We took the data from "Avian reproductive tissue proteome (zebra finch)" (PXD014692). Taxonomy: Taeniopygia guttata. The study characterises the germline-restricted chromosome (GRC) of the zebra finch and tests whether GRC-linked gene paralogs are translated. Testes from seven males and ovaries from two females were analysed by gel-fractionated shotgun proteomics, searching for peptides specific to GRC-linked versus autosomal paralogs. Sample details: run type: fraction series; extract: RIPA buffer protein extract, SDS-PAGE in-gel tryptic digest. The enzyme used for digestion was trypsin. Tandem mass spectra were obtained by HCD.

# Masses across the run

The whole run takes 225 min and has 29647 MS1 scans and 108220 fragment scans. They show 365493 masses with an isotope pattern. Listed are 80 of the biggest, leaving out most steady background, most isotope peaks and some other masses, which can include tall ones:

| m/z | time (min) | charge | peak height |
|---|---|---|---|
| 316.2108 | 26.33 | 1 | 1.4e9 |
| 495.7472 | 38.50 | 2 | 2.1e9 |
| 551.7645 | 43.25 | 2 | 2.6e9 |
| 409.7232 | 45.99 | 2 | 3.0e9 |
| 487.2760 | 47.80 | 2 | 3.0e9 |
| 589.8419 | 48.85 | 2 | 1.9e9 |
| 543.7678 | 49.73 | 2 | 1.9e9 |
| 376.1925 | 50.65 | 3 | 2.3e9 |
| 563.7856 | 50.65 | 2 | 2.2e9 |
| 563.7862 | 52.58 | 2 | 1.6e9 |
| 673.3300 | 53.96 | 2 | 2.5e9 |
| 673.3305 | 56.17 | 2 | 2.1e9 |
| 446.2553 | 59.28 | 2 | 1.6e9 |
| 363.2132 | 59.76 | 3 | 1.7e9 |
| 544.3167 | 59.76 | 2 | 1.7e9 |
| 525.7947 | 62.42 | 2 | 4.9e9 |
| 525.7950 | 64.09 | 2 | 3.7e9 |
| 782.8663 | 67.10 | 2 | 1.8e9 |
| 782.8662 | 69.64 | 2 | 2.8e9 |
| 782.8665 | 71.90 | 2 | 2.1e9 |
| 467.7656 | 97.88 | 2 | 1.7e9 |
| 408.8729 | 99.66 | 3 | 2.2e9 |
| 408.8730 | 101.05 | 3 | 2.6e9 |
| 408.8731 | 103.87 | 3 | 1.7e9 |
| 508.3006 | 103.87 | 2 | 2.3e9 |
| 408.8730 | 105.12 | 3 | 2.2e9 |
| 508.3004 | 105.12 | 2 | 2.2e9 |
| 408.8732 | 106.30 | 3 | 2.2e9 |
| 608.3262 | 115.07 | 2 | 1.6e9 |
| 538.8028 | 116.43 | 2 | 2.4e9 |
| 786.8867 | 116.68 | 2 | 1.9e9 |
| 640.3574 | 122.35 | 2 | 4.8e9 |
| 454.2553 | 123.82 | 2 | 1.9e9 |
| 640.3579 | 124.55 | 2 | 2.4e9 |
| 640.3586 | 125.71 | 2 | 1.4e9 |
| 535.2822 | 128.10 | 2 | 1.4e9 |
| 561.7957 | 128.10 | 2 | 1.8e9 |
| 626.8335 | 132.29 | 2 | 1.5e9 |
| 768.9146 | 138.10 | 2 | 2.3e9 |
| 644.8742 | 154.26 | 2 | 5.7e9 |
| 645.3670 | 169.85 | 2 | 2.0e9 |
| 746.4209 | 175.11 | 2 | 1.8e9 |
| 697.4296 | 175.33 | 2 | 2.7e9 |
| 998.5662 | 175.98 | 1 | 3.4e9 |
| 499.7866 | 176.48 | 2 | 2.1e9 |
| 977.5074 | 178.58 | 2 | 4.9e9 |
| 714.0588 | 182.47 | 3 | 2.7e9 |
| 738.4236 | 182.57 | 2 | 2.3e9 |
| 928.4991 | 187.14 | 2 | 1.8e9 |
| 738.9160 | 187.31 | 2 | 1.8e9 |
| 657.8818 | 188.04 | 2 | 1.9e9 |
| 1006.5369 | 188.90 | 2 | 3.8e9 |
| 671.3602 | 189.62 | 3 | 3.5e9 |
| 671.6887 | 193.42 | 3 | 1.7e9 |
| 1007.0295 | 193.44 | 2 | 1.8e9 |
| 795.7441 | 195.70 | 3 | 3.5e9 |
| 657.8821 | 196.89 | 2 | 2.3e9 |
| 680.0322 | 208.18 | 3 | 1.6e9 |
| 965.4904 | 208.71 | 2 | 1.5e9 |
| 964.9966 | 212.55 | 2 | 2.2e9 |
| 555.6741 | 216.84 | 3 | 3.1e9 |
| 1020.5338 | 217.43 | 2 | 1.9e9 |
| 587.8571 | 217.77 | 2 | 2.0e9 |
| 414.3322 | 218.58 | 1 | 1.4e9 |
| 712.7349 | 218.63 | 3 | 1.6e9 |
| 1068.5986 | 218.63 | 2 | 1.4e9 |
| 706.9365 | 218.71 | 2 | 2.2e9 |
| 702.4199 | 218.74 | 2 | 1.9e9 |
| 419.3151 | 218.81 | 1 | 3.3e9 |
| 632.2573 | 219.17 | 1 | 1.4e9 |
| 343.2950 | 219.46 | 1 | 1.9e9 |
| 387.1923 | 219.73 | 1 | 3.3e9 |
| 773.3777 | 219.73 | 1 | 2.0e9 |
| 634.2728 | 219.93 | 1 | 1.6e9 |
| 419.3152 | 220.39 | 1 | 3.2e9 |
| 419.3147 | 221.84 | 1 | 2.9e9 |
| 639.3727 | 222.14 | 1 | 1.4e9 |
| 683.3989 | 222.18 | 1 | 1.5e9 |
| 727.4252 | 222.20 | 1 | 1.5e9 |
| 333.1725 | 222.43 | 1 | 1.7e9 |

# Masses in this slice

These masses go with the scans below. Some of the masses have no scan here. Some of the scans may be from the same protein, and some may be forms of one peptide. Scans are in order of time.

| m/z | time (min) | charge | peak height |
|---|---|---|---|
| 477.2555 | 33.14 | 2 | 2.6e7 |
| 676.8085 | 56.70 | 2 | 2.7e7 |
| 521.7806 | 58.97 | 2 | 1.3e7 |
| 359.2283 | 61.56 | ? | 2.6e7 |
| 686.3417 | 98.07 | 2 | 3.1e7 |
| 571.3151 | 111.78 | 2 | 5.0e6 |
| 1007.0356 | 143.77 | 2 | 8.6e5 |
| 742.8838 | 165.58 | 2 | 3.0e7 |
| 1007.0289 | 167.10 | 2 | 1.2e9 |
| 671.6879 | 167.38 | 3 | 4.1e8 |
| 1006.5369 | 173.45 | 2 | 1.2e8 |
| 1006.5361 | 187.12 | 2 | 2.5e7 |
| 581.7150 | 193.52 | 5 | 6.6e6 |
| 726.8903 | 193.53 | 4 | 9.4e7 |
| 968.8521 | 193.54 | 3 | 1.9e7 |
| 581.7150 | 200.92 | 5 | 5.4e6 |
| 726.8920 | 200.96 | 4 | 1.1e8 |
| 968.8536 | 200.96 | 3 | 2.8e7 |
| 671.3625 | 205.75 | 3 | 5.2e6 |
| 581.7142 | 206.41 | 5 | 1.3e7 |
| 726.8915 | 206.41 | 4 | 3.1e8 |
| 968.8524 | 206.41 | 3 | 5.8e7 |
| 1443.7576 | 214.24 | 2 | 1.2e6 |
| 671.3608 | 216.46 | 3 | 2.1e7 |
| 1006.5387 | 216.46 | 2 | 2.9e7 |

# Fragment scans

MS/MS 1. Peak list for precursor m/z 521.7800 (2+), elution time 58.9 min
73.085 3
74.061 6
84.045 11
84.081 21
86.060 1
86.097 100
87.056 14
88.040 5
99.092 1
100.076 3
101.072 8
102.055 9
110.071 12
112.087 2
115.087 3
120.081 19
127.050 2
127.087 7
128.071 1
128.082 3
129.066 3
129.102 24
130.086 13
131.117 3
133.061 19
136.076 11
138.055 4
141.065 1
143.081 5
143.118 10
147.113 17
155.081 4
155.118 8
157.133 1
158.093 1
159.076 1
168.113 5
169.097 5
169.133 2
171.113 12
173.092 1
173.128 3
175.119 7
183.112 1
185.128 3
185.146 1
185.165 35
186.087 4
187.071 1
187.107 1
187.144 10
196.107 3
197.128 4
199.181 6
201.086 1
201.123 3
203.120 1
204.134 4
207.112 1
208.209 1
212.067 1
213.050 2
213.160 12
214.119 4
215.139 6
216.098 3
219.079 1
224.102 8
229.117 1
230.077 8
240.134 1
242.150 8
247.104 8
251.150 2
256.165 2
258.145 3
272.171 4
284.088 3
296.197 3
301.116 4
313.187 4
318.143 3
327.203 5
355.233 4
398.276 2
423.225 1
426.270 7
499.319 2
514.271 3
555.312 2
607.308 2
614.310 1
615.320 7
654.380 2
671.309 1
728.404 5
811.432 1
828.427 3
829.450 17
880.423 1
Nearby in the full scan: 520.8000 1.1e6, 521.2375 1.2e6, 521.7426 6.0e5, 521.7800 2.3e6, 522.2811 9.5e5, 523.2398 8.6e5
Best hit: VAAALVEAANN
Match probability: 95%
From: Hemoglobin alpha, subunit A (HBAA, B5G3P7) (or a close relative)
Annotation:
- 84.045: imm. E-H2O
- 86.097: imm. L/I
- 87.056: imm. N
- 102.055: imm. E
- 133.061: y1
- 143.118: a2
- 171.113: b2
- 214.119: int. AAA
- 230.077: y2-NH3
- 242.150: b3
- 247.104: y2
- 256.165: int. AAL
- 301.116: y3-NH3
- 313.187: b4
- 318.143: y3
- 327.203: int. AAAL
- 355.233: int. AALV
- 398.276: a5
- 426.270: b5
- 654.380: b7

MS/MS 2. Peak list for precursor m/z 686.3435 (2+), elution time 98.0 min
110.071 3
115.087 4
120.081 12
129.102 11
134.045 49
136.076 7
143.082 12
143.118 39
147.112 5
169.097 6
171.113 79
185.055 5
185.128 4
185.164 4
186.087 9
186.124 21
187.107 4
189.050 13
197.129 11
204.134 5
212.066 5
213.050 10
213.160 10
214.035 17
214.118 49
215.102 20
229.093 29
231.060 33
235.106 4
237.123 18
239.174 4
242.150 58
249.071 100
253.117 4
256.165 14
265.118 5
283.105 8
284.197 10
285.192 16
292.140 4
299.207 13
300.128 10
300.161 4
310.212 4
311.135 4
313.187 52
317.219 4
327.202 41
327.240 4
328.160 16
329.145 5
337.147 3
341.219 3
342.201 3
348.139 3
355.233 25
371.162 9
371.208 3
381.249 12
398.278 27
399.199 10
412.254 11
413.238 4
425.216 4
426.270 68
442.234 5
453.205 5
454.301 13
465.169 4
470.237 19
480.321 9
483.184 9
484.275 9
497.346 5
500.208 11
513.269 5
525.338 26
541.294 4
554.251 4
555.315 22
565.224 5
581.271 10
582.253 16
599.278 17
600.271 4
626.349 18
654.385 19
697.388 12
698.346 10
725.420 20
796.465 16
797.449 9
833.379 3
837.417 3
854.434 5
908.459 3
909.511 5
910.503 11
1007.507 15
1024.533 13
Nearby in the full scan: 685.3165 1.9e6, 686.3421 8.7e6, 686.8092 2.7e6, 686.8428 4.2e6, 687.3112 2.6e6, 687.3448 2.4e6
Against scan 1, this peptide measures about 329.13 Da heavier. The peaks in common include that scan's b2, b3, b4, b5 and b7.
Best hit: VAAALVEAANNVDD
Match probability: 99%
From: Hemoglobin alpha, subunit A (HBAA, B5G3P7) (or a close relative)
Annotation:
- 115.087: int. AA-CO
- 134.045: y1
- 143.082: int. AA
- 143.118: a2
- 171.113: b2
- 185.128: int. AL
- 185.164: int. LV-CO
- 186.087: int. AN
- 186.124: int. NV-CO
- 187.107: int. VD-CO
- 213.160: int. LV
- 214.118: int. NV
- 215.102: int. VD
- 229.093: int. NN
- 231.060: y2-H2O
- 242.150: b3
- 249.071: y2
- 256.165: int. AAL
- 284.197: int. ALV
- 285.192: a4
- 300.128: int. ANN
- 313.187: b4
- 327.202: int. AAAL
- 328.160: int. NNV
- 329.145: int. NVD
- 342.201: int. LVE
- 348.139: y3
- 355.233: int. AALV
- 398.278: a5
- 399.199: int. ANNV
- 413.238: int. ALVE
- 426.270: b5
- 497.346: a6
- 525.338: b6
- 654.385: b7
- 725.420: b8
- 796.465: b9
- 910.503: b10
- 1007.507: b11-NH3
- 1024.533: b11

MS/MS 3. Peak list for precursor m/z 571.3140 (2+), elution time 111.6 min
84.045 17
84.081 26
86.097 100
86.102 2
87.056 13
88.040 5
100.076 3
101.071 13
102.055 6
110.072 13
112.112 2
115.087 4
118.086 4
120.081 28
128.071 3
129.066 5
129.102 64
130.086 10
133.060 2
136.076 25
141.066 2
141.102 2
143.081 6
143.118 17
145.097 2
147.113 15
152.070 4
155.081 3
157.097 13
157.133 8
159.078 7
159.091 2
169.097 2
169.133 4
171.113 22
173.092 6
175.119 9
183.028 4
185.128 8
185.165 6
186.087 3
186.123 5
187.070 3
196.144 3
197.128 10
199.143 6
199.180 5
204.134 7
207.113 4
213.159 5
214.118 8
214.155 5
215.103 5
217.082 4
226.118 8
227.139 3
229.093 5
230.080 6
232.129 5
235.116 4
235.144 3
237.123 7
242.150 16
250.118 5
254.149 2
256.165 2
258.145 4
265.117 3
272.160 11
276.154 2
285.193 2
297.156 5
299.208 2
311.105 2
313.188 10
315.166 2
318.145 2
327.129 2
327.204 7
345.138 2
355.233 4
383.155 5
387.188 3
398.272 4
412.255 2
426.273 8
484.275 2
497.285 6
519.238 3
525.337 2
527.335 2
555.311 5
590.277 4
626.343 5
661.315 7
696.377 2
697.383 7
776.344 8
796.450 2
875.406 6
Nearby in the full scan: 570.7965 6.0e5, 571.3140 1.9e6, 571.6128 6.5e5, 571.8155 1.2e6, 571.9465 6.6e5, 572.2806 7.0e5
Relative to scan 1, the neutral mass is about 99.07 Da heavier. Shared peaks include scan 1's b2, b3, b4 and b5. Shifted by that mass: that scan's y1 to 232.129 (y2 here).
Best hit: VAAALVEAANNV
Match probability: 90%
From: Hemoglobin alpha, subunit A (HBAA, B5G3P7) (or a close relative)
Annotation:
- 84.045: imm. E-H2O
- 86.097: imm. L/I
- 87.056: imm. N
- 100.076: y1-H2O
- 102.055: imm. E
- 118.086: y1
- 143.118: a2
- 171.113: b2
- 214.118: y2-H2O
- 214.155: a3
- 215.103: y2-NH3
- 232.129: y2
- 242.150: b3
- 256.165: int. AAL
- 285.193: a4
- 313.188: b4
- 327.204: int. AAAL
- 355.233: int. AALV
- 398.272: a5
- 426.273: b5
- 525.337: b6
- 796.450: b9

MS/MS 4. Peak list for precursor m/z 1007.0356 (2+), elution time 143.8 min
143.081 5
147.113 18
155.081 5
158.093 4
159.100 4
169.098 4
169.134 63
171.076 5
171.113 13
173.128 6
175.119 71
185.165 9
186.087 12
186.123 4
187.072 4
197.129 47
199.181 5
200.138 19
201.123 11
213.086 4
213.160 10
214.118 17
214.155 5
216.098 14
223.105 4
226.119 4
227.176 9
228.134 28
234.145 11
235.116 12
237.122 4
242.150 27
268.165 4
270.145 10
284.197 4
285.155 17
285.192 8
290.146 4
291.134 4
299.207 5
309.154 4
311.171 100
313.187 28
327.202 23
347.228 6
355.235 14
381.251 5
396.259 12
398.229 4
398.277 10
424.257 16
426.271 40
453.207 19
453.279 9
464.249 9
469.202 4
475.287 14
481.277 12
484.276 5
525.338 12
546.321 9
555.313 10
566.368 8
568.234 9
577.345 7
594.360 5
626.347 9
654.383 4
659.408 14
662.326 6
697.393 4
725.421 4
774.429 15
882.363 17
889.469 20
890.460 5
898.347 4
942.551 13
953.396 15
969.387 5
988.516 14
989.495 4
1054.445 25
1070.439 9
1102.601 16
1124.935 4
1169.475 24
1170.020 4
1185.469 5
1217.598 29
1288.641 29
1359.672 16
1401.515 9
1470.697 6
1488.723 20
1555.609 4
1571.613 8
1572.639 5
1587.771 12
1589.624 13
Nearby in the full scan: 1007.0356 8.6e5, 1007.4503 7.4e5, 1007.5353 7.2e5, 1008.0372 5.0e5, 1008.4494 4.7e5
Relative to scan 2, the neutral mass is about 641.38 Da heavier. Recurring here: that scan's b2, b3, b4, b5, b6, b7 and b8.
Best hit: VAAALVEAANN(deam)VDDLAGALSK
Match probability: 60%
Other contenders: VAAALVEAAN(deam)NVDDLAGALSK, 35%
From: Hemoglobin alpha, subunit A (HBAA, B5G3P7) (or a close relative)
Annotation for the first candidate:
- 147.113: y1
- 171.113: b2
- 214.118: int. AAA
- 214.155: a3
- 234.145: y2
- 242.150: b3
- 284.197: int. ALV
- 285.192: a4
- 313.187: b4
- 327.202: int. AAAL
- 347.228: y3
- 355.235: int. AALV
- 398.277: a5
- 426.271: b5
- 475.287: y5
- 525.338: b6
- 546.321: y6
- 654.383: b7
- 659.408: y7
- 725.421: b8
- 774.429: y8
- 889.469: y9
- 1217.598: y12
- 1288.641: y13
- 1359.672: y14
- 1470.697: y15-H2O
- 1488.723: y15
- 1587.771: y16

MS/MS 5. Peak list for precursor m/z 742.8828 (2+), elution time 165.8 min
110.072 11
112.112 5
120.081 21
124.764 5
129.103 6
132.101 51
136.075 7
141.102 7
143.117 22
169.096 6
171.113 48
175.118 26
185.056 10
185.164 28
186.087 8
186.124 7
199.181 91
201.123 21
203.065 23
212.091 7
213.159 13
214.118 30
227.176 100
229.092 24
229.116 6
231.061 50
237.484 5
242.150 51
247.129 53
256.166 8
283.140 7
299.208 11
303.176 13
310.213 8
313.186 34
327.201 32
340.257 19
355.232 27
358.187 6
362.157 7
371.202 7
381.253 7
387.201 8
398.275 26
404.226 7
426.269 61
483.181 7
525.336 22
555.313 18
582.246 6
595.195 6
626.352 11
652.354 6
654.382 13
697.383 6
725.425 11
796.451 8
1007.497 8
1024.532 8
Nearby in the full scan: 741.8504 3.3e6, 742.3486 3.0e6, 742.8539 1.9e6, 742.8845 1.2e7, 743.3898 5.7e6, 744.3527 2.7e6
Compared with scan 2, this peptide measures about 113.08 Da heavier. The peaks in common include scan 2's b3, b4, b5, b6, b7, b8, b9 and b11. Shifted by that mass: that scan's y1 to 247.129 (y2 here), y2 to 362.157 (y3 here).
Best hit: VAAALVEAANNVDDL
Match probability: 99%
From: Hemoglobin alpha, subunit A (HBAA, B5G3P7) (or a close relative)
Annotation:
- 132.101: y1
- 143.117: a2
- 171.113: b2
- 214.118: int. AAA
- 229.116: y2-H2O
- 242.150: b3
- 247.129: y2
- 256.166: int. AAL
- 313.186: b4
- 327.201: int. AAAL
- 355.232: int. AALV
- 362.157: y3
- 398.275: a5
- 426.269: b5
- 525.336: b6
- 654.382: b7
- 725.425: b8
- 796.451: b9
- 1007.497: b11-NH3
- 1024.532: b11

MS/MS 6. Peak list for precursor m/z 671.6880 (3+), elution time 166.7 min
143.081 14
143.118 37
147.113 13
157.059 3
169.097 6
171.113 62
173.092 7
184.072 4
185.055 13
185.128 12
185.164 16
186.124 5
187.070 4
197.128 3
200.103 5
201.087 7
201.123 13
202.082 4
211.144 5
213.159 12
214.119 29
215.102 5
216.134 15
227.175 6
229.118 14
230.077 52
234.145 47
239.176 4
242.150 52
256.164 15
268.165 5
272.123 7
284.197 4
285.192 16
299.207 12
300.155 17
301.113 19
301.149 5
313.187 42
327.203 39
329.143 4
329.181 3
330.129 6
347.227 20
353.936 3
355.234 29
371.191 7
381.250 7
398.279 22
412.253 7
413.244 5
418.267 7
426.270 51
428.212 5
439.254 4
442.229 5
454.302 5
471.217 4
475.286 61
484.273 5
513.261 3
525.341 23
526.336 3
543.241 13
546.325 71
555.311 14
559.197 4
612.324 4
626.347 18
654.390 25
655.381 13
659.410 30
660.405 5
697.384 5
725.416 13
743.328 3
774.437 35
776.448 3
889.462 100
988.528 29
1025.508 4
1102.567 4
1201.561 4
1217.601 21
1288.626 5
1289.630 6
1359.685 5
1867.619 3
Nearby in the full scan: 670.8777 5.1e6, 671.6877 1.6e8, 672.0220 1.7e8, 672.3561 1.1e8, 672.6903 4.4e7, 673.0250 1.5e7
Compared with scan 5, this peptide measures about 528.29 Da heavier. The peaks in common include that scan's b2, b3, b4, b5, b6, b7 and b8.
Best hit: VAAALVEAAN(deam)NVDDLAGALSK
Match probability: 85%
Other contenders: VAAALVEAANN(deam)VDDLAGALSK, 10%
From: Hemoglobin alpha, subunit A (HBAA, B5G3P7) (or a close relative)
Annotation for the first candidate:
- 143.081: int. AA
- 143.118: a2
- 147.113: y1
- 171.113: b2
- 173.092: int. EA-CO
- 185.128: int. AL
- 185.164: int. LV-CO
- 186.124: int. NV-CO
- 187.070: int. AN(deam)
- 200.103: int. AGA
- 201.087: int. EA
- 201.123: y4-NH3²⁺
- 202.082: int. N(deam)N-CO
- 213.159: int. LV
- 214.119: int. NV
- 215.102: int. VD
- 216.134: y2-H2O
- 229.118: int. VE
- 230.077: int. N(deam)N
- 234.145: y2
- 242.150: b3
- 256.164: int. AAL
- 272.123: int. EAA
- 284.197: int. ALV
- 285.192: a4
- 300.155: int. VEA
- 301.113: int. AN(deam)N
- 313.187: b4
- 327.203: int. AAAL
- 329.143: int. N(deam)NV
- 329.181: int. GALS
- 330.129: int. VDD
- 347.227: y3
- 355.234: int. AALV
- 371.191: int. VEAA
- 398.279: a5
- 418.267: y4
- 426.270: b5
- 475.286: y5
- 525.341: b6
- 546.325: y6
- 654.390: b7
- 659.410: y7
- 725.416: b8
- 774.437: y8
- 889.462: y9
- 988.528: y10
- 1102.567: y11
- 1217.601: y12
- 1288.626: y13
- 1289.630: y13+i
- 1359.685: y14

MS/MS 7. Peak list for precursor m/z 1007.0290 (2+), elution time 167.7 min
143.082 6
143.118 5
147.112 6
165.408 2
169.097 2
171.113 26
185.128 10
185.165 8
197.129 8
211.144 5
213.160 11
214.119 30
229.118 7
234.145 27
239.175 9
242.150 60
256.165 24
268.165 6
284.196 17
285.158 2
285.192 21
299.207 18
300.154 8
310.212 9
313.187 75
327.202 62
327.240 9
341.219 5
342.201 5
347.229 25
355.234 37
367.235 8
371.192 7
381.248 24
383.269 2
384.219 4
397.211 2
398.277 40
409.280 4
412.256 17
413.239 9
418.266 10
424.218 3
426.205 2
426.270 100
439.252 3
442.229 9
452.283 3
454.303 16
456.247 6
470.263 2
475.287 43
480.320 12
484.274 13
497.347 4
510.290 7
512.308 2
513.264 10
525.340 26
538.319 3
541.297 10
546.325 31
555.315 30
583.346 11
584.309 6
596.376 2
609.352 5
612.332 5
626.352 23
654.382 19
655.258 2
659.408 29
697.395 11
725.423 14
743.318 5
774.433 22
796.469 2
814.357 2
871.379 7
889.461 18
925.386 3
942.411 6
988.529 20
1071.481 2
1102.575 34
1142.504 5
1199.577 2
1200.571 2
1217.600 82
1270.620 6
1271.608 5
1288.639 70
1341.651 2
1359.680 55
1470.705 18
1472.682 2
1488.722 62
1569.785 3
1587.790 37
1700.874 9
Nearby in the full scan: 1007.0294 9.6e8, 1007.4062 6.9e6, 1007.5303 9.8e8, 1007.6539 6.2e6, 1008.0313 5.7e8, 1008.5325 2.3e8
The same neutral mass as scan 6, at another charge. Shared peaks include scan 6's y7, y8, y9, y10, y11, y12, y13 and y14.
Best hit: VAAALVEAAN(deam)NVDDLAGALSK
Match probability: 95%
From: Hemoglobin alpha, subunit A (HBAA, B5G3P7) (or a close relative)
Annotation:
- 143.082: int. AA
- 143.118: a2
- 147.112: y1
- 171.113: b2
- 185.128: int. AL
- 185.165: int. LV-CO
- 213.160: int. LV
- 214.119: int. NV
- 229.118: int. VE
- 234.145: y2
- 242.150: b3
- 256.165: int. AAL
- 284.196: int. ALV
- 285.192: a4
- 300.154: int. VEA
- 313.187: b4
- 327.202: int. AAAL
- 342.201: int. LVE
- 347.229: y3
- 355.234: int. AALV
- 371.192: int. VEAA
- 398.277: a5
- 413.239: int. ALVE
- 418.266: y4
- 426.270: b5
- 475.287: y5
- 497.347: a6
- 525.340: b6
- 546.325: y6
- 654.382: b7
- 659.408: y7
- 725.423: b8
- 774.433: y8
- 889.461: y9
- 988.529: y10
- 1102.575: y11
- 1200.571: y12-NH3
- 1217.600: y12
- 1270.620: y13-H2O
- 1271.608: y13-NH3
- 1288.639: y13
- 1359.680: y14
- 1470.705: y15-H2O
- 1488.722: y15
- 1569.785: y16-H2O
- 1587.790: y16
- 1700.874: y17

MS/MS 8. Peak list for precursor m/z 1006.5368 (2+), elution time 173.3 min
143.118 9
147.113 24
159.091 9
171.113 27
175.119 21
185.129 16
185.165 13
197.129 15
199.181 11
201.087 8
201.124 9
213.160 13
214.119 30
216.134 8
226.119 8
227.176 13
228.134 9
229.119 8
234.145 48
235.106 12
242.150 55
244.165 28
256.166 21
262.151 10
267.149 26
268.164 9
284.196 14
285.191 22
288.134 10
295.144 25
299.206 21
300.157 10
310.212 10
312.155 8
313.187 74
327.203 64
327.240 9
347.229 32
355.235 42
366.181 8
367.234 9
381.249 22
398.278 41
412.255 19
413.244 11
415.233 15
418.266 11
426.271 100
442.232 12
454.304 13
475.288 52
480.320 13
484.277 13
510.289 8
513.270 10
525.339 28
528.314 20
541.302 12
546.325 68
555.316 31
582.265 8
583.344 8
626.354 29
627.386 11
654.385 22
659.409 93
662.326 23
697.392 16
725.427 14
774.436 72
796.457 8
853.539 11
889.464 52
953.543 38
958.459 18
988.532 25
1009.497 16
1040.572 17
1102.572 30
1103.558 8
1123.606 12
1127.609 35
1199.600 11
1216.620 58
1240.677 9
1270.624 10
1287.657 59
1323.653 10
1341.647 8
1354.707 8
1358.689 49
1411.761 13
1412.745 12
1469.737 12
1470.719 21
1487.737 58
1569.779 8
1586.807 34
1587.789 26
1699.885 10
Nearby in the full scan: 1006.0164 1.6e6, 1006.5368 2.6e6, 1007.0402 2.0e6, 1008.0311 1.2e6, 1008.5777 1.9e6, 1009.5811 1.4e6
Against scan 6, the neutral mass is about 0.98 Da lighter. Recurring here: scan 6's y4, y5, y6, y7, y8, y9, y10 and y11. Moved by the same mass: scan 6's y12 to 1216.620, y13 to 1287.657, y14 to 1358.689.
Best hit: VAAALVEAANNVDDLAGALSK
Match probability: 99%
From: Hemoglobin alpha, subunit A (HBAA, B5G3P7) (or a close relative)
Annotation:
- 143.118: a2
- 147.113: y1
- 171.113: b2
- 185.129: int. AL
- 185.165: int. LV-CO
- 201.087: int. EA
- 201.124: int. LS
- 213.160: int. LV
- 214.119: int. NV
- 216.134: y2-H2O
- 229.119: int. VE
- 234.145: y2
- 242.150: b3
- 256.166: int. AAL
- 284.196: int. ALV
- 285.191: a4
- 300.157: int. VEA
- 313.187: b4
- 327.203: int. AAAL
- 347.229: y3
- 355.235: int. AALV
- 398.278: a5
- 418.266: y4
- 426.271: b5
- 475.288: y5
- 525.339: b6
- 528.314: y6-H2O
- 546.325: y6
- 654.385: b7
- 659.409: y7
- 725.427: b8
- 774.436: y8
- 796.457: b9
- 889.464: y9
- 988.532: y10
- 1102.572: y11
- 1123.606: b12
- 1199.600: y12-NH3
- 1216.620: y12
- 1270.624: y13-NH3
- 1287.657: y13
- 1358.689: y14
- 1469.737: y15-H2O
- 1470.719: y15-NH3
- 1487.737: y15
- 1569.779: y16-NH3
- 1586.807: y16
- 1699.885: y17

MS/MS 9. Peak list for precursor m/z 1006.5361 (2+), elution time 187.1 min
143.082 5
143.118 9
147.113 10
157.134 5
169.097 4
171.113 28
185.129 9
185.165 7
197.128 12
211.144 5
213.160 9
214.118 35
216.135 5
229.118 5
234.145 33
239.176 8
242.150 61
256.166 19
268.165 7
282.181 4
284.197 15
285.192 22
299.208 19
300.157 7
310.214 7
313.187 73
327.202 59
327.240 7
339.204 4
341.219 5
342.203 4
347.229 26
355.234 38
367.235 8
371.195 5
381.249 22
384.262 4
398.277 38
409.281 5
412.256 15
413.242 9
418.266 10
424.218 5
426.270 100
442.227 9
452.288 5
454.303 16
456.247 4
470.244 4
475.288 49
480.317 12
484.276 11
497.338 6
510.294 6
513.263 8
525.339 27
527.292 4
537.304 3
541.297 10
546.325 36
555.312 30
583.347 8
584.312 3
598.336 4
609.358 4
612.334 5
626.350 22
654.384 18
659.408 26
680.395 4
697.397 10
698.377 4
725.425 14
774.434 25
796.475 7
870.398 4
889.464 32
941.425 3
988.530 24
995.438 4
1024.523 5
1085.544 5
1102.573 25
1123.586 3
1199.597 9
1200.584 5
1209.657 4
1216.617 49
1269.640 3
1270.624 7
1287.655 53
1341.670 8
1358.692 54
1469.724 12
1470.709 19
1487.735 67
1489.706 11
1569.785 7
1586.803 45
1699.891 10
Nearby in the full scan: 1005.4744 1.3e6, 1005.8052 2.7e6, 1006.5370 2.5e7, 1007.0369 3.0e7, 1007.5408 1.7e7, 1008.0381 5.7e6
The same precursor as scan 8, but 14 min later. Recurring here: scan 8's y10, y11, y12, y13, y14, y15, y16 and y17.
Best hit: VAAALVEAANNVDDLAGALSK
Match probability: 99%
From: Hemoglobin alpha, subunit A (HBAA, B5G3P7) (or a close relative)
Annotation:
- 143.082: int. AA
- 143.118: a2
- 147.113: y1
- 157.134: int. AL-CO
- 171.113: b2
- 185.129: int. AL
- 185.165: int. LV-CO
- 213.160: int. LV
- 214.118: int. NV
- 216.135: y2-H2O
- 229.118: int. VE
- 234.145: y2
- 242.150: b3
- 256.166: int. AAL
- 284.197: int. ALV
- 285.192: a4
- 300.157: int. VEA
- 313.187: b4
- 327.202: int. AAAL
- 342.203: int. LVE
- 347.229: y3
- 355.234: int. AALV
- 371.195: int. VEAA
- 398.277: a5
- 413.242: int. ALVE
- 418.266: y4
- 426.270: b5
- 475.288: y5
- 525.339: b6
- 546.325: y6
- 654.384: b7
- 659.408: y7
- 725.425: b8
- 774.434: y8
- 889.464: y9
- 988.530: y10
- 1085.544: y11-NH3
- 1102.573: y11
- 1199.597: y12-NH3
- 1216.617: y12
- 1269.640: y13-H2O
- 1270.624: y13-NH3
- 1287.655: y13
- 1341.670: y14-NH3
- 1358.692: y14
- 1469.724: y15-H2O
- 1470.709: y15-NH3
- 1487.735: y15
- 1569.785: y16-NH3
- 1586.803: y16
- 1699.891: y17

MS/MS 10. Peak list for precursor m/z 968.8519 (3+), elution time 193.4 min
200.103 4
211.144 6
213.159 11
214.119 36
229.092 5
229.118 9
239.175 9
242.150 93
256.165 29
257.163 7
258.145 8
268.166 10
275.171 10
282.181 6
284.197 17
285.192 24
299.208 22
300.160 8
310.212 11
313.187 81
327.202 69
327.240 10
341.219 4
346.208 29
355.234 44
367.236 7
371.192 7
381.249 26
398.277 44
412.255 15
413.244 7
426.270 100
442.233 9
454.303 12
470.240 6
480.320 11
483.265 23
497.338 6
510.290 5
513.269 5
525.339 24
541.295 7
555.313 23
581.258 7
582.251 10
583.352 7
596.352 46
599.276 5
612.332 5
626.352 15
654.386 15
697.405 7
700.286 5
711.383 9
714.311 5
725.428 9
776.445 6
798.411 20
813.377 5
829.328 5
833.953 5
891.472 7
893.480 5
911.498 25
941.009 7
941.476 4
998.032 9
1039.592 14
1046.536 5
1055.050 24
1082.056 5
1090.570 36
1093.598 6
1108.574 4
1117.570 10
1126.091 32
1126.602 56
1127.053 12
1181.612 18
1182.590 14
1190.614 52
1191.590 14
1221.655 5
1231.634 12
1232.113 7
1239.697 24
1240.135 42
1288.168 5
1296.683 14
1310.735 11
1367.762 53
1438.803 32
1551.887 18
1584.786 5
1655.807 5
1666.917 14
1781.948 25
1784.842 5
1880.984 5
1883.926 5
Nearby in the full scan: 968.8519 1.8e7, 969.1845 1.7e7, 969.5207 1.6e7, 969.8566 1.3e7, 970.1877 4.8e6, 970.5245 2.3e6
Against scan 8, this peptide measures about 892.47 Da heavier. Shared peaks include that scan's b3, b4, b5, b6, b7 and b8. Moved by the same mass: scan 8's y1 to 1039.592 (y9 here), y3 to 1239.697 (y11 here), y4 to 1310.735 (y12 here), y5 to 1367.762 (y13 here), y6 to 1438.803 (y14 here).
Best hit: VAAALVEAANNVDDLAGALSKLSDLHAQK
Match probability: 99%
From: Hemoglobin alpha, subunit A (HBAA, B5G3P7) (or a close relative)
Annotation:
- 200.103: int. AQ
- 213.159: int. LV
- 214.119: int. NV
- 229.092: int. NN
- 229.118: int. VE
- 242.150: b3
- 256.165: int. AAL
- 257.163: y2-H2O
- 258.145: y2-NH3
- 275.171: y2
- 284.197: int. ALV
- 285.192: a4
- 313.187: b4
- 327.202: int. AAAL
- 346.208: y3
- 355.234: int. AALV
- 371.192: int. VEAA
- 398.277: a5
- 426.270: b5
- 483.265: y4
- 525.339: b6
- 596.352: y5
- 654.386: b7
- 711.383: y6
- 725.428: b8
- 776.445: y15²⁺
- 798.411: y7
- 833.953: y16²⁺
- 891.472: y17²⁺
- 893.480: b10-NH3
- 911.498: y8
- 941.009: y18²⁺
- 998.032: y19²⁺
- 1039.592: y9
- 1046.536: y20-NH3²⁺
- 1055.050: y20²⁺
- 1082.056: y21-NH3²⁺
- 1090.570: y21²⁺
- 1117.570: y22-NH3²⁺
- 1126.091: y22²⁺
- 1126.602: y22²⁺+i
- 1181.612: y23-H2O²⁺
- 1190.614: y23²⁺
- 1231.634: y24-NH3²⁺
- 1239.697: y11
- 1240.135: y24²⁺
- 1288.168: y25-NH3²⁺
- 1296.683: y25²⁺
- 1310.735: y12
- 1367.762: y13
- 1438.803: y14
- 1551.887: y15
- 1666.917: y16
- 1781.948: y17
- 1880.984: y18

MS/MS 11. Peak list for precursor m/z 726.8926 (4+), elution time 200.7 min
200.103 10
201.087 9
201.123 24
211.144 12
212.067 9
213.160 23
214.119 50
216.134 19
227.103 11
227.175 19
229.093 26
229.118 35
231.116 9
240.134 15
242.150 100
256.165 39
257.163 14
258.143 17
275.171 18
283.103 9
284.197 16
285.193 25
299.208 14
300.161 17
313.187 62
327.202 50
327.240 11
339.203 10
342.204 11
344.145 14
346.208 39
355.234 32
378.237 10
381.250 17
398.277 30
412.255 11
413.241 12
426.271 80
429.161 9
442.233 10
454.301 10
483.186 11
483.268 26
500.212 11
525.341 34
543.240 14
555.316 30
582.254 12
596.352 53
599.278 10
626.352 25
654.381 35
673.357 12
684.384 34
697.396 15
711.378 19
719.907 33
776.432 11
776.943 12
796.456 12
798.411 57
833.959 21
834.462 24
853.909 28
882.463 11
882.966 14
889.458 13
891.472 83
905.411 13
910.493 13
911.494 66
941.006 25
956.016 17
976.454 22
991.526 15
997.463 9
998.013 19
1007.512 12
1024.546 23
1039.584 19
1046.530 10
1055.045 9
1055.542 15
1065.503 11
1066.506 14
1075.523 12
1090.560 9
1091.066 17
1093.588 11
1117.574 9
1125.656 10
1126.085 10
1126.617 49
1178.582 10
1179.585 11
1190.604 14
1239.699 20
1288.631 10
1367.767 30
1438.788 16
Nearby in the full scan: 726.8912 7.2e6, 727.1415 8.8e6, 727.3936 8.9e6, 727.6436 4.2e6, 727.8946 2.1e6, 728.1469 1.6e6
Same neutral mass as scan 10, in a different charge state, but 7 min later. Shared peaks include scan 10's y14, y16²⁺, y17²⁺, y18²⁺, y20²⁺, y21²⁺, y22²⁺ and y23²⁺.
Best hit: VAAALVEAANNVDDLAGALSKLSDLHAQK
Match probability: 99%
From: Hemoglobin alpha, subunit A (HBAA, B5G3P7) (or a close relative)
Annotation:
- 200.103: int. AQ
- 201.087: int. EA
- 201.123: int. LS
- 213.160: int. LV
- 214.119: int. NV
- 216.134: int. SK
- 229.093: int. NN
- 229.118: int. VE
- 242.150: b3
- 256.165: int. AAL
- 257.163: y2-H2O
- 258.143: y2-NH3
- 275.171: y2
- 284.197: int. ALV
- 285.193: a4
- 313.187: b4
- 327.202: int. AAAL
- 342.204: int. LVE
- 344.145: int. DDL
- 346.208: y3
- 355.234: int. AALV
- 398.277: a5
- 413.241: int. ALVE
- 426.271: b5
- 483.268: y4
- 525.341: b6
- 596.352: y5
- 654.381: b7
- 684.384: y13²⁺
- 711.378: y6
- 719.907: y14²⁺
- 796.456: b9
- 798.411: y7
- 833.959: y16²⁺
- 834.462: y16²⁺+i
- 882.463: y17-H2O²⁺
- 882.966: y17-NH3²⁺
- 891.472: y17²⁺
- 910.493: b10
- 911.494: y8
- 941.006: y18²⁺
- 1007.512: b11-NH3
- 1024.546: b11
- 1039.584: y9
- 1046.530: y20-NH3²⁺
- 1055.045: y20²⁺
- 1055.542: y20²⁺+i
- 1090.560: y21²⁺
- 1091.066: y21²⁺+i
- 1117.574: y22-NH3²⁺
- 1126.085: y22²⁺
- 1126.617: y10
- 1190.604: y23²⁺
- 1239.699: y11
- 1367.767: y13
- 1438.788: y14

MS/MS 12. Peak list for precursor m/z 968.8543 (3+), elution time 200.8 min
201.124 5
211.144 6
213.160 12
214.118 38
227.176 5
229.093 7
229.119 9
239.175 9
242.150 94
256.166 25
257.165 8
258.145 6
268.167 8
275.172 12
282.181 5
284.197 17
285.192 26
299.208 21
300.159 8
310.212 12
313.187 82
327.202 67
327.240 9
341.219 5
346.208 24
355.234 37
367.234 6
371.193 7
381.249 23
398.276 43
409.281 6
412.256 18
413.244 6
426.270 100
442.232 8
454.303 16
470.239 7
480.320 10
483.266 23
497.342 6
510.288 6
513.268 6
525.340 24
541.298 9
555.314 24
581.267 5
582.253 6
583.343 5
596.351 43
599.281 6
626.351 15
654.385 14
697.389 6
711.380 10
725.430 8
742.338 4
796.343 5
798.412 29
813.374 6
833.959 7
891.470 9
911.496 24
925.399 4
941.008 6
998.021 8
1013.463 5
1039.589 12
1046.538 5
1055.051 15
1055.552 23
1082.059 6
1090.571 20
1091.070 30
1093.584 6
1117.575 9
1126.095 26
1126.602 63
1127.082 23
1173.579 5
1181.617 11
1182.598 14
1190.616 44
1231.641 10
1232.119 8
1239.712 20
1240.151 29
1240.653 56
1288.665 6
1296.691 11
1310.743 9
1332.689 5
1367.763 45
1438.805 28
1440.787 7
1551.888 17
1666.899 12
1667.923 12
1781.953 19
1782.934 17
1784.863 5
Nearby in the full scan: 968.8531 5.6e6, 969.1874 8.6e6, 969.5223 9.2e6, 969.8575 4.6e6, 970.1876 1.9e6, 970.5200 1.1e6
The same neutral mass as scan 11, at another charge and at about the same time. Recurring here: that scan's y14, y16²⁺, y17²⁺, y18²⁺, y20²⁺, y21²⁺, y22²⁺ and y23²⁺.
Best hit: VAAALVEAANNVDDLAGALSKLSDLHAQK
Match probability: 99%
From: Hemoglobin alpha, subunit A (HBAA, B5G3P7) (or a close relative)
Annotation:
- 201.124: int. LS
- 213.160: int. LV
- 214.118: int. NV
- 229.093: int. NN
- 229.119: int. VE
- 242.150: b3
- 256.166: int. AAL
- 258.145: y2-NH3
- 275.172: y2
- 284.197: int. ALV
- 285.192: a4
- 313.187: b4
- 327.202: int. AAAL
- 346.208: y3
- 355.234: int. AALV
- 371.193: int. VEAA
- 398.276: a5
- 426.270: b5
- 483.266: y4
- 497.342: a6
- 525.340: b6
- 596.351: y5
- 654.385: b7
- 711.380: y6
- 798.412: y7
- 833.959: y16²⁺
- 891.470: y17²⁺
- 911.496: y8
- 941.008: y18²⁺
- 998.021: y19²⁺
- 1039.589: y9
- 1046.538: y20-NH3²⁺
- 1055.051: y20²⁺
- 1055.552: y20²⁺+i
- 1082.059: y21-NH3²⁺
- 1090.571: y21²⁺
- 1091.070: y21²⁺+i
- 1117.575: y22-NH3²⁺
- 1126.095: y22²⁺
- 1126.602: y22²⁺+i
- 1181.617: y23-H2O²⁺
- 1190.616: y23²⁺
- 1231.641: y24-NH3²⁺
- 1239.712: y11
- 1240.151: y24²⁺
- 1240.653: y24²⁺+i
- 1296.691: y25²⁺
- 1310.743: y12
- 1367.763: y13
- 1438.805: y14
- 1551.888: y15
- 1666.899: y16
- 1781.953: y17

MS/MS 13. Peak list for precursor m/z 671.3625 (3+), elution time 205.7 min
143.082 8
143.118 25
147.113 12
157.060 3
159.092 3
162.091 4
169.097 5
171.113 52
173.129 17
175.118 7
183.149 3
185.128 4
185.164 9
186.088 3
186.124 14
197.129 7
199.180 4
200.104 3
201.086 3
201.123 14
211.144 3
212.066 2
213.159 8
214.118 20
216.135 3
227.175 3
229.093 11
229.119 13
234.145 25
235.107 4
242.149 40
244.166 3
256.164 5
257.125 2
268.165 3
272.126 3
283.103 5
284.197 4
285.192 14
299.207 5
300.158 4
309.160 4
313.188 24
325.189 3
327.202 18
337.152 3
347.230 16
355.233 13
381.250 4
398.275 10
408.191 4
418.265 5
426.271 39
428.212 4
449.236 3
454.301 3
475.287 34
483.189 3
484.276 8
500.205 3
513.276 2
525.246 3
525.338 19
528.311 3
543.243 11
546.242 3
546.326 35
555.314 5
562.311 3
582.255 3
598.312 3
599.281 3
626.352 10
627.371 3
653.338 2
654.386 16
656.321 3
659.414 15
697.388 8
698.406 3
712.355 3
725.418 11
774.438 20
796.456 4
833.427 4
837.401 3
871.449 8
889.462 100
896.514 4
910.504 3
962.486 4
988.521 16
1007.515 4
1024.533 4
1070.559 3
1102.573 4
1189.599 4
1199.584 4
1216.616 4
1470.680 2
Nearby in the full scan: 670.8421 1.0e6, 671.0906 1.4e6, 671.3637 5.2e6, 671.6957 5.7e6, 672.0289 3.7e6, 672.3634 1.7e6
The same neutral mass as scan 8, at another charge, but 32 min later. The peaks in common include that scan's y5, y6, y7, y8, y9, y10, y11 and y12.
Best hit: VAAALVEAANNVDDLAGALSK
Match probability: 99%
From: Hemoglobin alpha, subunit A (HBAA, B5G3P7) (or a close relative)
Annotation:
- 143.082: int. AA
- 143.118: a2
- 147.113: y1
- 171.113: b2
- 185.128: int. AL
- 185.164: int. LV-CO
- 186.088: int. AN
- 186.124: int. NV-CO
- 200.104: int. AGA
- 201.086: int. EA
- 201.123: y4-NH3²⁺
- 213.159: int. LV
- 214.118: int. NV
- 216.135: y2-H2O
- 229.093: int. NN
- 229.119: int. VE
- 234.145: y2
- 242.149: b3
- 256.164: int. AAL
- 257.125: int. AAN
- 272.126: int. EAA
- 284.197: int. ALV
- 285.192: a4
- 300.158: int. VEA
- 313.188: b4
- 327.202: int. AAAL
- 347.230: y3
- 355.233: int. AALV
- 398.275: a5
- 418.265: y4
- 426.271: b5
- 475.287: y5
- 525.338: b6
- 528.311: y6-H2O
- 546.326: y6
- 654.386: b7
- 659.414: y7
- 725.418: b8
- 774.438: y8
- 796.456: b9
- 871.449: y9-H2O
- 889.462: y9
- 910.504: b10
- 988.521: y10
- 1007.515: b11-NH3
- 1024.533: b11
- 1102.573: y11
- 1199.584: y12-NH3
- 1216.616: y12

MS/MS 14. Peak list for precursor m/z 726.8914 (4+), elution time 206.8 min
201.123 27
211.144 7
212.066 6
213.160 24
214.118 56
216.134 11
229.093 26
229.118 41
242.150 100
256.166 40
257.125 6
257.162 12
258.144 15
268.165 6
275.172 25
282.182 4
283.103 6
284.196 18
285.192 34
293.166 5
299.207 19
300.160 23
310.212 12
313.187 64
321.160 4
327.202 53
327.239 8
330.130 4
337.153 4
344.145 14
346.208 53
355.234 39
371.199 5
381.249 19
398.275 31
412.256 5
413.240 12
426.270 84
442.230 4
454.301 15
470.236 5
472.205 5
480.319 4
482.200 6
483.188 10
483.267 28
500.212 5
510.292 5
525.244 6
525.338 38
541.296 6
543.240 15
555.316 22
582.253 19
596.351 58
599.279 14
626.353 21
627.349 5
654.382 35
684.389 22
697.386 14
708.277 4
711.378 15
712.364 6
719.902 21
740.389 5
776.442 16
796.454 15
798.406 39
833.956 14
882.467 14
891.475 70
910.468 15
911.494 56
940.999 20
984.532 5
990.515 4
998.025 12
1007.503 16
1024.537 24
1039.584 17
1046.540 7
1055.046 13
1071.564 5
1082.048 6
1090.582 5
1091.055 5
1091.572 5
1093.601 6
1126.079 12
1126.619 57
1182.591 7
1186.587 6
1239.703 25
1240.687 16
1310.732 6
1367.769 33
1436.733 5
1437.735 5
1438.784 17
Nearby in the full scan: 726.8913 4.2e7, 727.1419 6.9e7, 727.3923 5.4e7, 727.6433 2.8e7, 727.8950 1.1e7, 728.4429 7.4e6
The same neutral mass as scan 10, in a different charge state, but 13 min later. Recurring here: that scan's y15²⁺, y16²⁺, y17²⁺, y18²⁺, y19²⁺, y20²⁺, y21²⁺ and y22²⁺.
Best hit: VAAALVEAANNVDDLAGALSKLSDLHAQK
Match probability: 99%
From: Hemoglobin alpha, subunit A (HBAA, B5G3P7) (or a close relative)
Annotation:
- 201.123: int. LS
- 213.160: int. LV
- 214.118: int. NV
- 216.134: int. SK
- 229.093: int. NN
- 229.118: int. VE
- 242.150: b3
- 256.166: int. AAL
- 257.125: int. AAN
- 257.162: y2-H2O
- 258.144: y2-NH3
- 275.172: y2
- 284.196: int. ALV
- 285.192: a4
- 313.187: b4
- 327.202: int. AAAL
- 330.130: int. VDD
- 344.145: int. DDL
- 346.208: y3
- 355.234: int. AALV
- 398.275: a5
- 413.240: int. ALVE
- 426.270: b5
- 483.267: y4
- 525.338: b6
- 596.351: y5
- 654.382: b7
- 684.389: y13²⁺
- 711.378: y6
- 719.902: y14²⁺
- 776.442: y15²⁺
- 796.454: b9
- 798.406: y7
- 833.956: y16²⁺
- 882.467: y17-H2O²⁺
- 891.475: y17²⁺
- 911.494: y8
- 940.999: y18²⁺
- 998.025: y19²⁺
- 1007.503: b11-NH3
- 1024.537: b11
- 1039.584: y9
- 1046.540: y20-NH3²⁺
- 1055.046: y20²⁺
- 1082.048: y21-NH3²⁺
- 1090.582: y21²⁺
- 1126.079: y22²⁺
- 1126.619: y10
- 1239.703: y11
- 1310.732: y12
- 1367.769: y13
- 1438.784: y14

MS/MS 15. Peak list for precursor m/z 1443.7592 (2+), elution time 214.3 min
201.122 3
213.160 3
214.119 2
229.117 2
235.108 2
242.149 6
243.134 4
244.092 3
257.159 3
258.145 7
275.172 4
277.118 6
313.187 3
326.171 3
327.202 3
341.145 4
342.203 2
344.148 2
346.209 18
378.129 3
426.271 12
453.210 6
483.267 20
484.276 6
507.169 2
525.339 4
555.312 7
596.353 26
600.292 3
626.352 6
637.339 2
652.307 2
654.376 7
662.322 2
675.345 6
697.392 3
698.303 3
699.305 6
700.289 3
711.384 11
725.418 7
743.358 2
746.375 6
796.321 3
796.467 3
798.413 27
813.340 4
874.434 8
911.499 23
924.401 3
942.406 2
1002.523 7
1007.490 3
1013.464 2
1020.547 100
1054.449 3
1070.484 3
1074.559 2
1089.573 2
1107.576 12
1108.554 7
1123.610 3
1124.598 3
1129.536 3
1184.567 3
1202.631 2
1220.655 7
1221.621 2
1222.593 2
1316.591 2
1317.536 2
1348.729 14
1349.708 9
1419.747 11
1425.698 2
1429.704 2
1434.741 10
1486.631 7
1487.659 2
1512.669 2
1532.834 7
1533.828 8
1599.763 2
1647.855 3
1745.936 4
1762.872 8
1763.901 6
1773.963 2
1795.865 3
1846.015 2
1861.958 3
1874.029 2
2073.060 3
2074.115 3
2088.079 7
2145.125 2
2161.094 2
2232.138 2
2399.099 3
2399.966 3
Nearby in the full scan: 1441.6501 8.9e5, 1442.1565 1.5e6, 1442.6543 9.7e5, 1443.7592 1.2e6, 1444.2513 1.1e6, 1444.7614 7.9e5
Best hit: VAAALVEAANNVDD(-h2o)LAGALSKLSDLHAQK
Match probability: 45%
Other contenders: VAAALVEAANNVD(-h2o)DLAGALSKLSDLHAQK, 25%; VAAALVEAANNVDDLAGALS(-h2o)KLSDLHAQK, 10%
From: Hemoglobin alpha, subunit A (HBAA, B5G3P7) (or a close relative), if the peptide is right
Annotation for the first candidate:
- 214.119: int. AAA
- 242.149: b3
- 257.159: y2-H2O
- 258.145: y2-NH3
- 275.172: y2
- 313.187: b4
- 327.202: int. AAAL
- 342.203: int. LVE
- 346.209: y3
- 426.271: b5
- 453.210: int. SDLH
- 483.267: y4
- 525.339: b6
- 596.353: y5
- 654.376: b7
- 711.384: y6
- 725.418: b8
- 796.467: b9
- 798.413: y7
- 911.499: y8
- 1108.554: y22-NH3²⁺
- 1123.610: b12
- 1202.631: b25²⁺
- 1221.621: b13-NH3
- 1349.708: y27-H2O²⁺
- 1434.741: precursor-H2O²⁺
- 1647.855: b18
- 1745.936: y17-H2O
- 1763.901: y17
- 2073.060: y20-H2O
- 2145.125: y21-NH3

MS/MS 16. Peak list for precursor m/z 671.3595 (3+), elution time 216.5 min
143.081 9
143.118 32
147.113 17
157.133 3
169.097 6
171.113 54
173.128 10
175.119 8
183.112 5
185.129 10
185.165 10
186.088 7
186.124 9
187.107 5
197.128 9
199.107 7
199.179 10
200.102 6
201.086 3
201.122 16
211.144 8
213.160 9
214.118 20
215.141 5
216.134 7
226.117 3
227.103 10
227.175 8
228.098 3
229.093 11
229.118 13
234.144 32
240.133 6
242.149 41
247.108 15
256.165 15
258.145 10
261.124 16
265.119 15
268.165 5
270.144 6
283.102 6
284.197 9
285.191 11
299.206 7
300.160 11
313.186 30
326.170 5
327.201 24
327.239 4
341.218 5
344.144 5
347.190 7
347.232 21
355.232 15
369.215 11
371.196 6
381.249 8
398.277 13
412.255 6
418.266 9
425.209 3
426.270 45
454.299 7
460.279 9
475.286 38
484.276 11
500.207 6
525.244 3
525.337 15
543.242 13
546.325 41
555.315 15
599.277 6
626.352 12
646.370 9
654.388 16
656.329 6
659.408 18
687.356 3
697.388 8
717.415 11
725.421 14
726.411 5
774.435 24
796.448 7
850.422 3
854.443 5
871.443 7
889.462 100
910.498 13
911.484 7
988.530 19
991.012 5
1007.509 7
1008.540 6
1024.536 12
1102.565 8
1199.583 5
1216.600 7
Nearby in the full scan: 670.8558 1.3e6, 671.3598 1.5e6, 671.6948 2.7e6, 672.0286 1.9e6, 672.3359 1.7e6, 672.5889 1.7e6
The same neutral mass as scan 9, at another charge, but 29 min later. Recurring here: that scan's y4, y5, y6, y7, y8, y9, y10 and y11.
Best hit: VAAALVEAANNVDDLAGALSK
Match probability: 99%
From: Hemoglobin alpha, subunit A (HBAA, B5G3P7) (or a close relative)
Annotation:
- 143.081: int. AA
- 143.118: a2
- 147.113: y1
- 157.133: int. AL-CO
- 171.113: b2
- 185.129: int. AL
- 185.165: int. LV-CO
- 186.088: int. AN
- 186.124: int. NV-CO
- 200.102: int. AGA
- 201.086: int. EA
- 201.122: y4-NH3²⁺
- 213.160: int. LV
- 214.118: int. NV
- 216.134: y2-H2O
- 229.093: int. NN
- 229.118: int. VE
- 234.144: y2
- 242.149: b3
- 256.165: int. AAL
- 284.197: int. ALV
- 285.191: a4
- 313.186: b4
- 327.201: int. AAAL
- 344.144: int. DDL
- 347.232: y3
- 355.232: int. AALV
- 398.277: a5
- 418.266: y4
- 426.270: b5
- 475.286: y5
- 525.337: b6
- 546.325: y6
- 659.408: y7
- 725.421: b8
- 774.435: y8
- 796.448: b9
- 871.443: y9-H2O
- 889.462: y9
- 910.498: b10
- 988.530: y10
- 1007.509: b11-NH3
- 1024.536: b11
- 1102.565: y11
- 1199.583: y12-NH3

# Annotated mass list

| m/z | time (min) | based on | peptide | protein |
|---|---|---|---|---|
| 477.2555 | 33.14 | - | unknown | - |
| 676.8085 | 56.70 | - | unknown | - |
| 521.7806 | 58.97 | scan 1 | VAAALVEAANN | HBAA (or a close relative) |
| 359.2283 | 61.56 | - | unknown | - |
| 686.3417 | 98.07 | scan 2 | VAAALVEAANNVDD | HBAA (or a close relative) |
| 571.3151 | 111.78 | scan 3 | VAAALVEAANNV | HBAA (or a close relative) |
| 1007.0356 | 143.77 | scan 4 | VAAALVEAANN(deam)VDDLAGALSK (site uncertain) | HBAA (or a close relative) |
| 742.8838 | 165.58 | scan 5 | VAAALVEAANNVDDL | HBAA (or a close relative) |
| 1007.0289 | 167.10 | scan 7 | VAAALVEAAN(deam)NVDDLAGALSK | HBAA (or a close relative) |
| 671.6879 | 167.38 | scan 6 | VAAALVEAAN(deam)NVDDLAGALSK (site uncertain) | HBAA (or a close relative) |
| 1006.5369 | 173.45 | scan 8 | VAAALVEAANNVDDLAGALSK | HBAA (or a close relative) |
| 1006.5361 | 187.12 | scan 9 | VAAALVEAANNVDDLAGALSK | HBAA (or a close relative) |
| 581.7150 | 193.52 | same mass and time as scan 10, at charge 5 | VAAALVEAANNVDDLAGALSKLSDLHAQK | HBAA (or a close relative) |
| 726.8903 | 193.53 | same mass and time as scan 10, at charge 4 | VAAALVEAANNVDDLAGALSKLSDLHAQK | HBAA (or a close relative) |
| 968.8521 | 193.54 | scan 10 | VAAALVEAANNVDDLAGALSKLSDLHAQK | HBAA (or a close relative) |
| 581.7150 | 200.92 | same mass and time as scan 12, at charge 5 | VAAALVEAANNVDDLAGALSKLSDLHAQK | HBAA (or a close relative) |
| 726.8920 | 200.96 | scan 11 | VAAALVEAANNVDDLAGALSKLSDLHAQK | HBAA (or a close relative) |
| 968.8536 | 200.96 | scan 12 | VAAALVEAANNVDDLAGALSKLSDLHAQK | HBAA (or a close relative) |
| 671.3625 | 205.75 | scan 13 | VAAALVEAANNVDDLAGALSK | HBAA (or a close relative) |
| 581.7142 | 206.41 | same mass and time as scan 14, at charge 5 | VAAALVEAANNVDDLAGALSKLSDLHAQK | HBAA (or a close relative) |
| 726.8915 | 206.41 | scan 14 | VAAALVEAANNVDDLAGALSKLSDLHAQK | HBAA (or a close relative) |
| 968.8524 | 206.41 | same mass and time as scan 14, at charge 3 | VAAALVEAANNVDDLAGALSKLSDLHAQK | HBAA (or a close relative) |
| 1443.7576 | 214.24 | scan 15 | VAAALVEAANNVDD(-h2o)LAGALSKLSDLHAQK (only a guess) | HBAA (or a close relative), if the peptide is right |
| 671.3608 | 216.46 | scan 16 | VAAALVEAANNVDDLAGALSK | HBAA (or a close relative) |
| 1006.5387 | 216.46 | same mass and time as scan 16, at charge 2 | VAAALVEAANNVDDLAGALSK | HBAA (or a close relative) |

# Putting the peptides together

- Scans 1, 2, 3, 4, 5, 6, 7, 8, 9, 10, 11, 12, 13, 14 and 16: 6 peptides of Hemoglobin alpha, subunit A (HBAA, B5G3P7). These scans cover residues 63-91 of its 142 residues. Scan 15 may belong here too.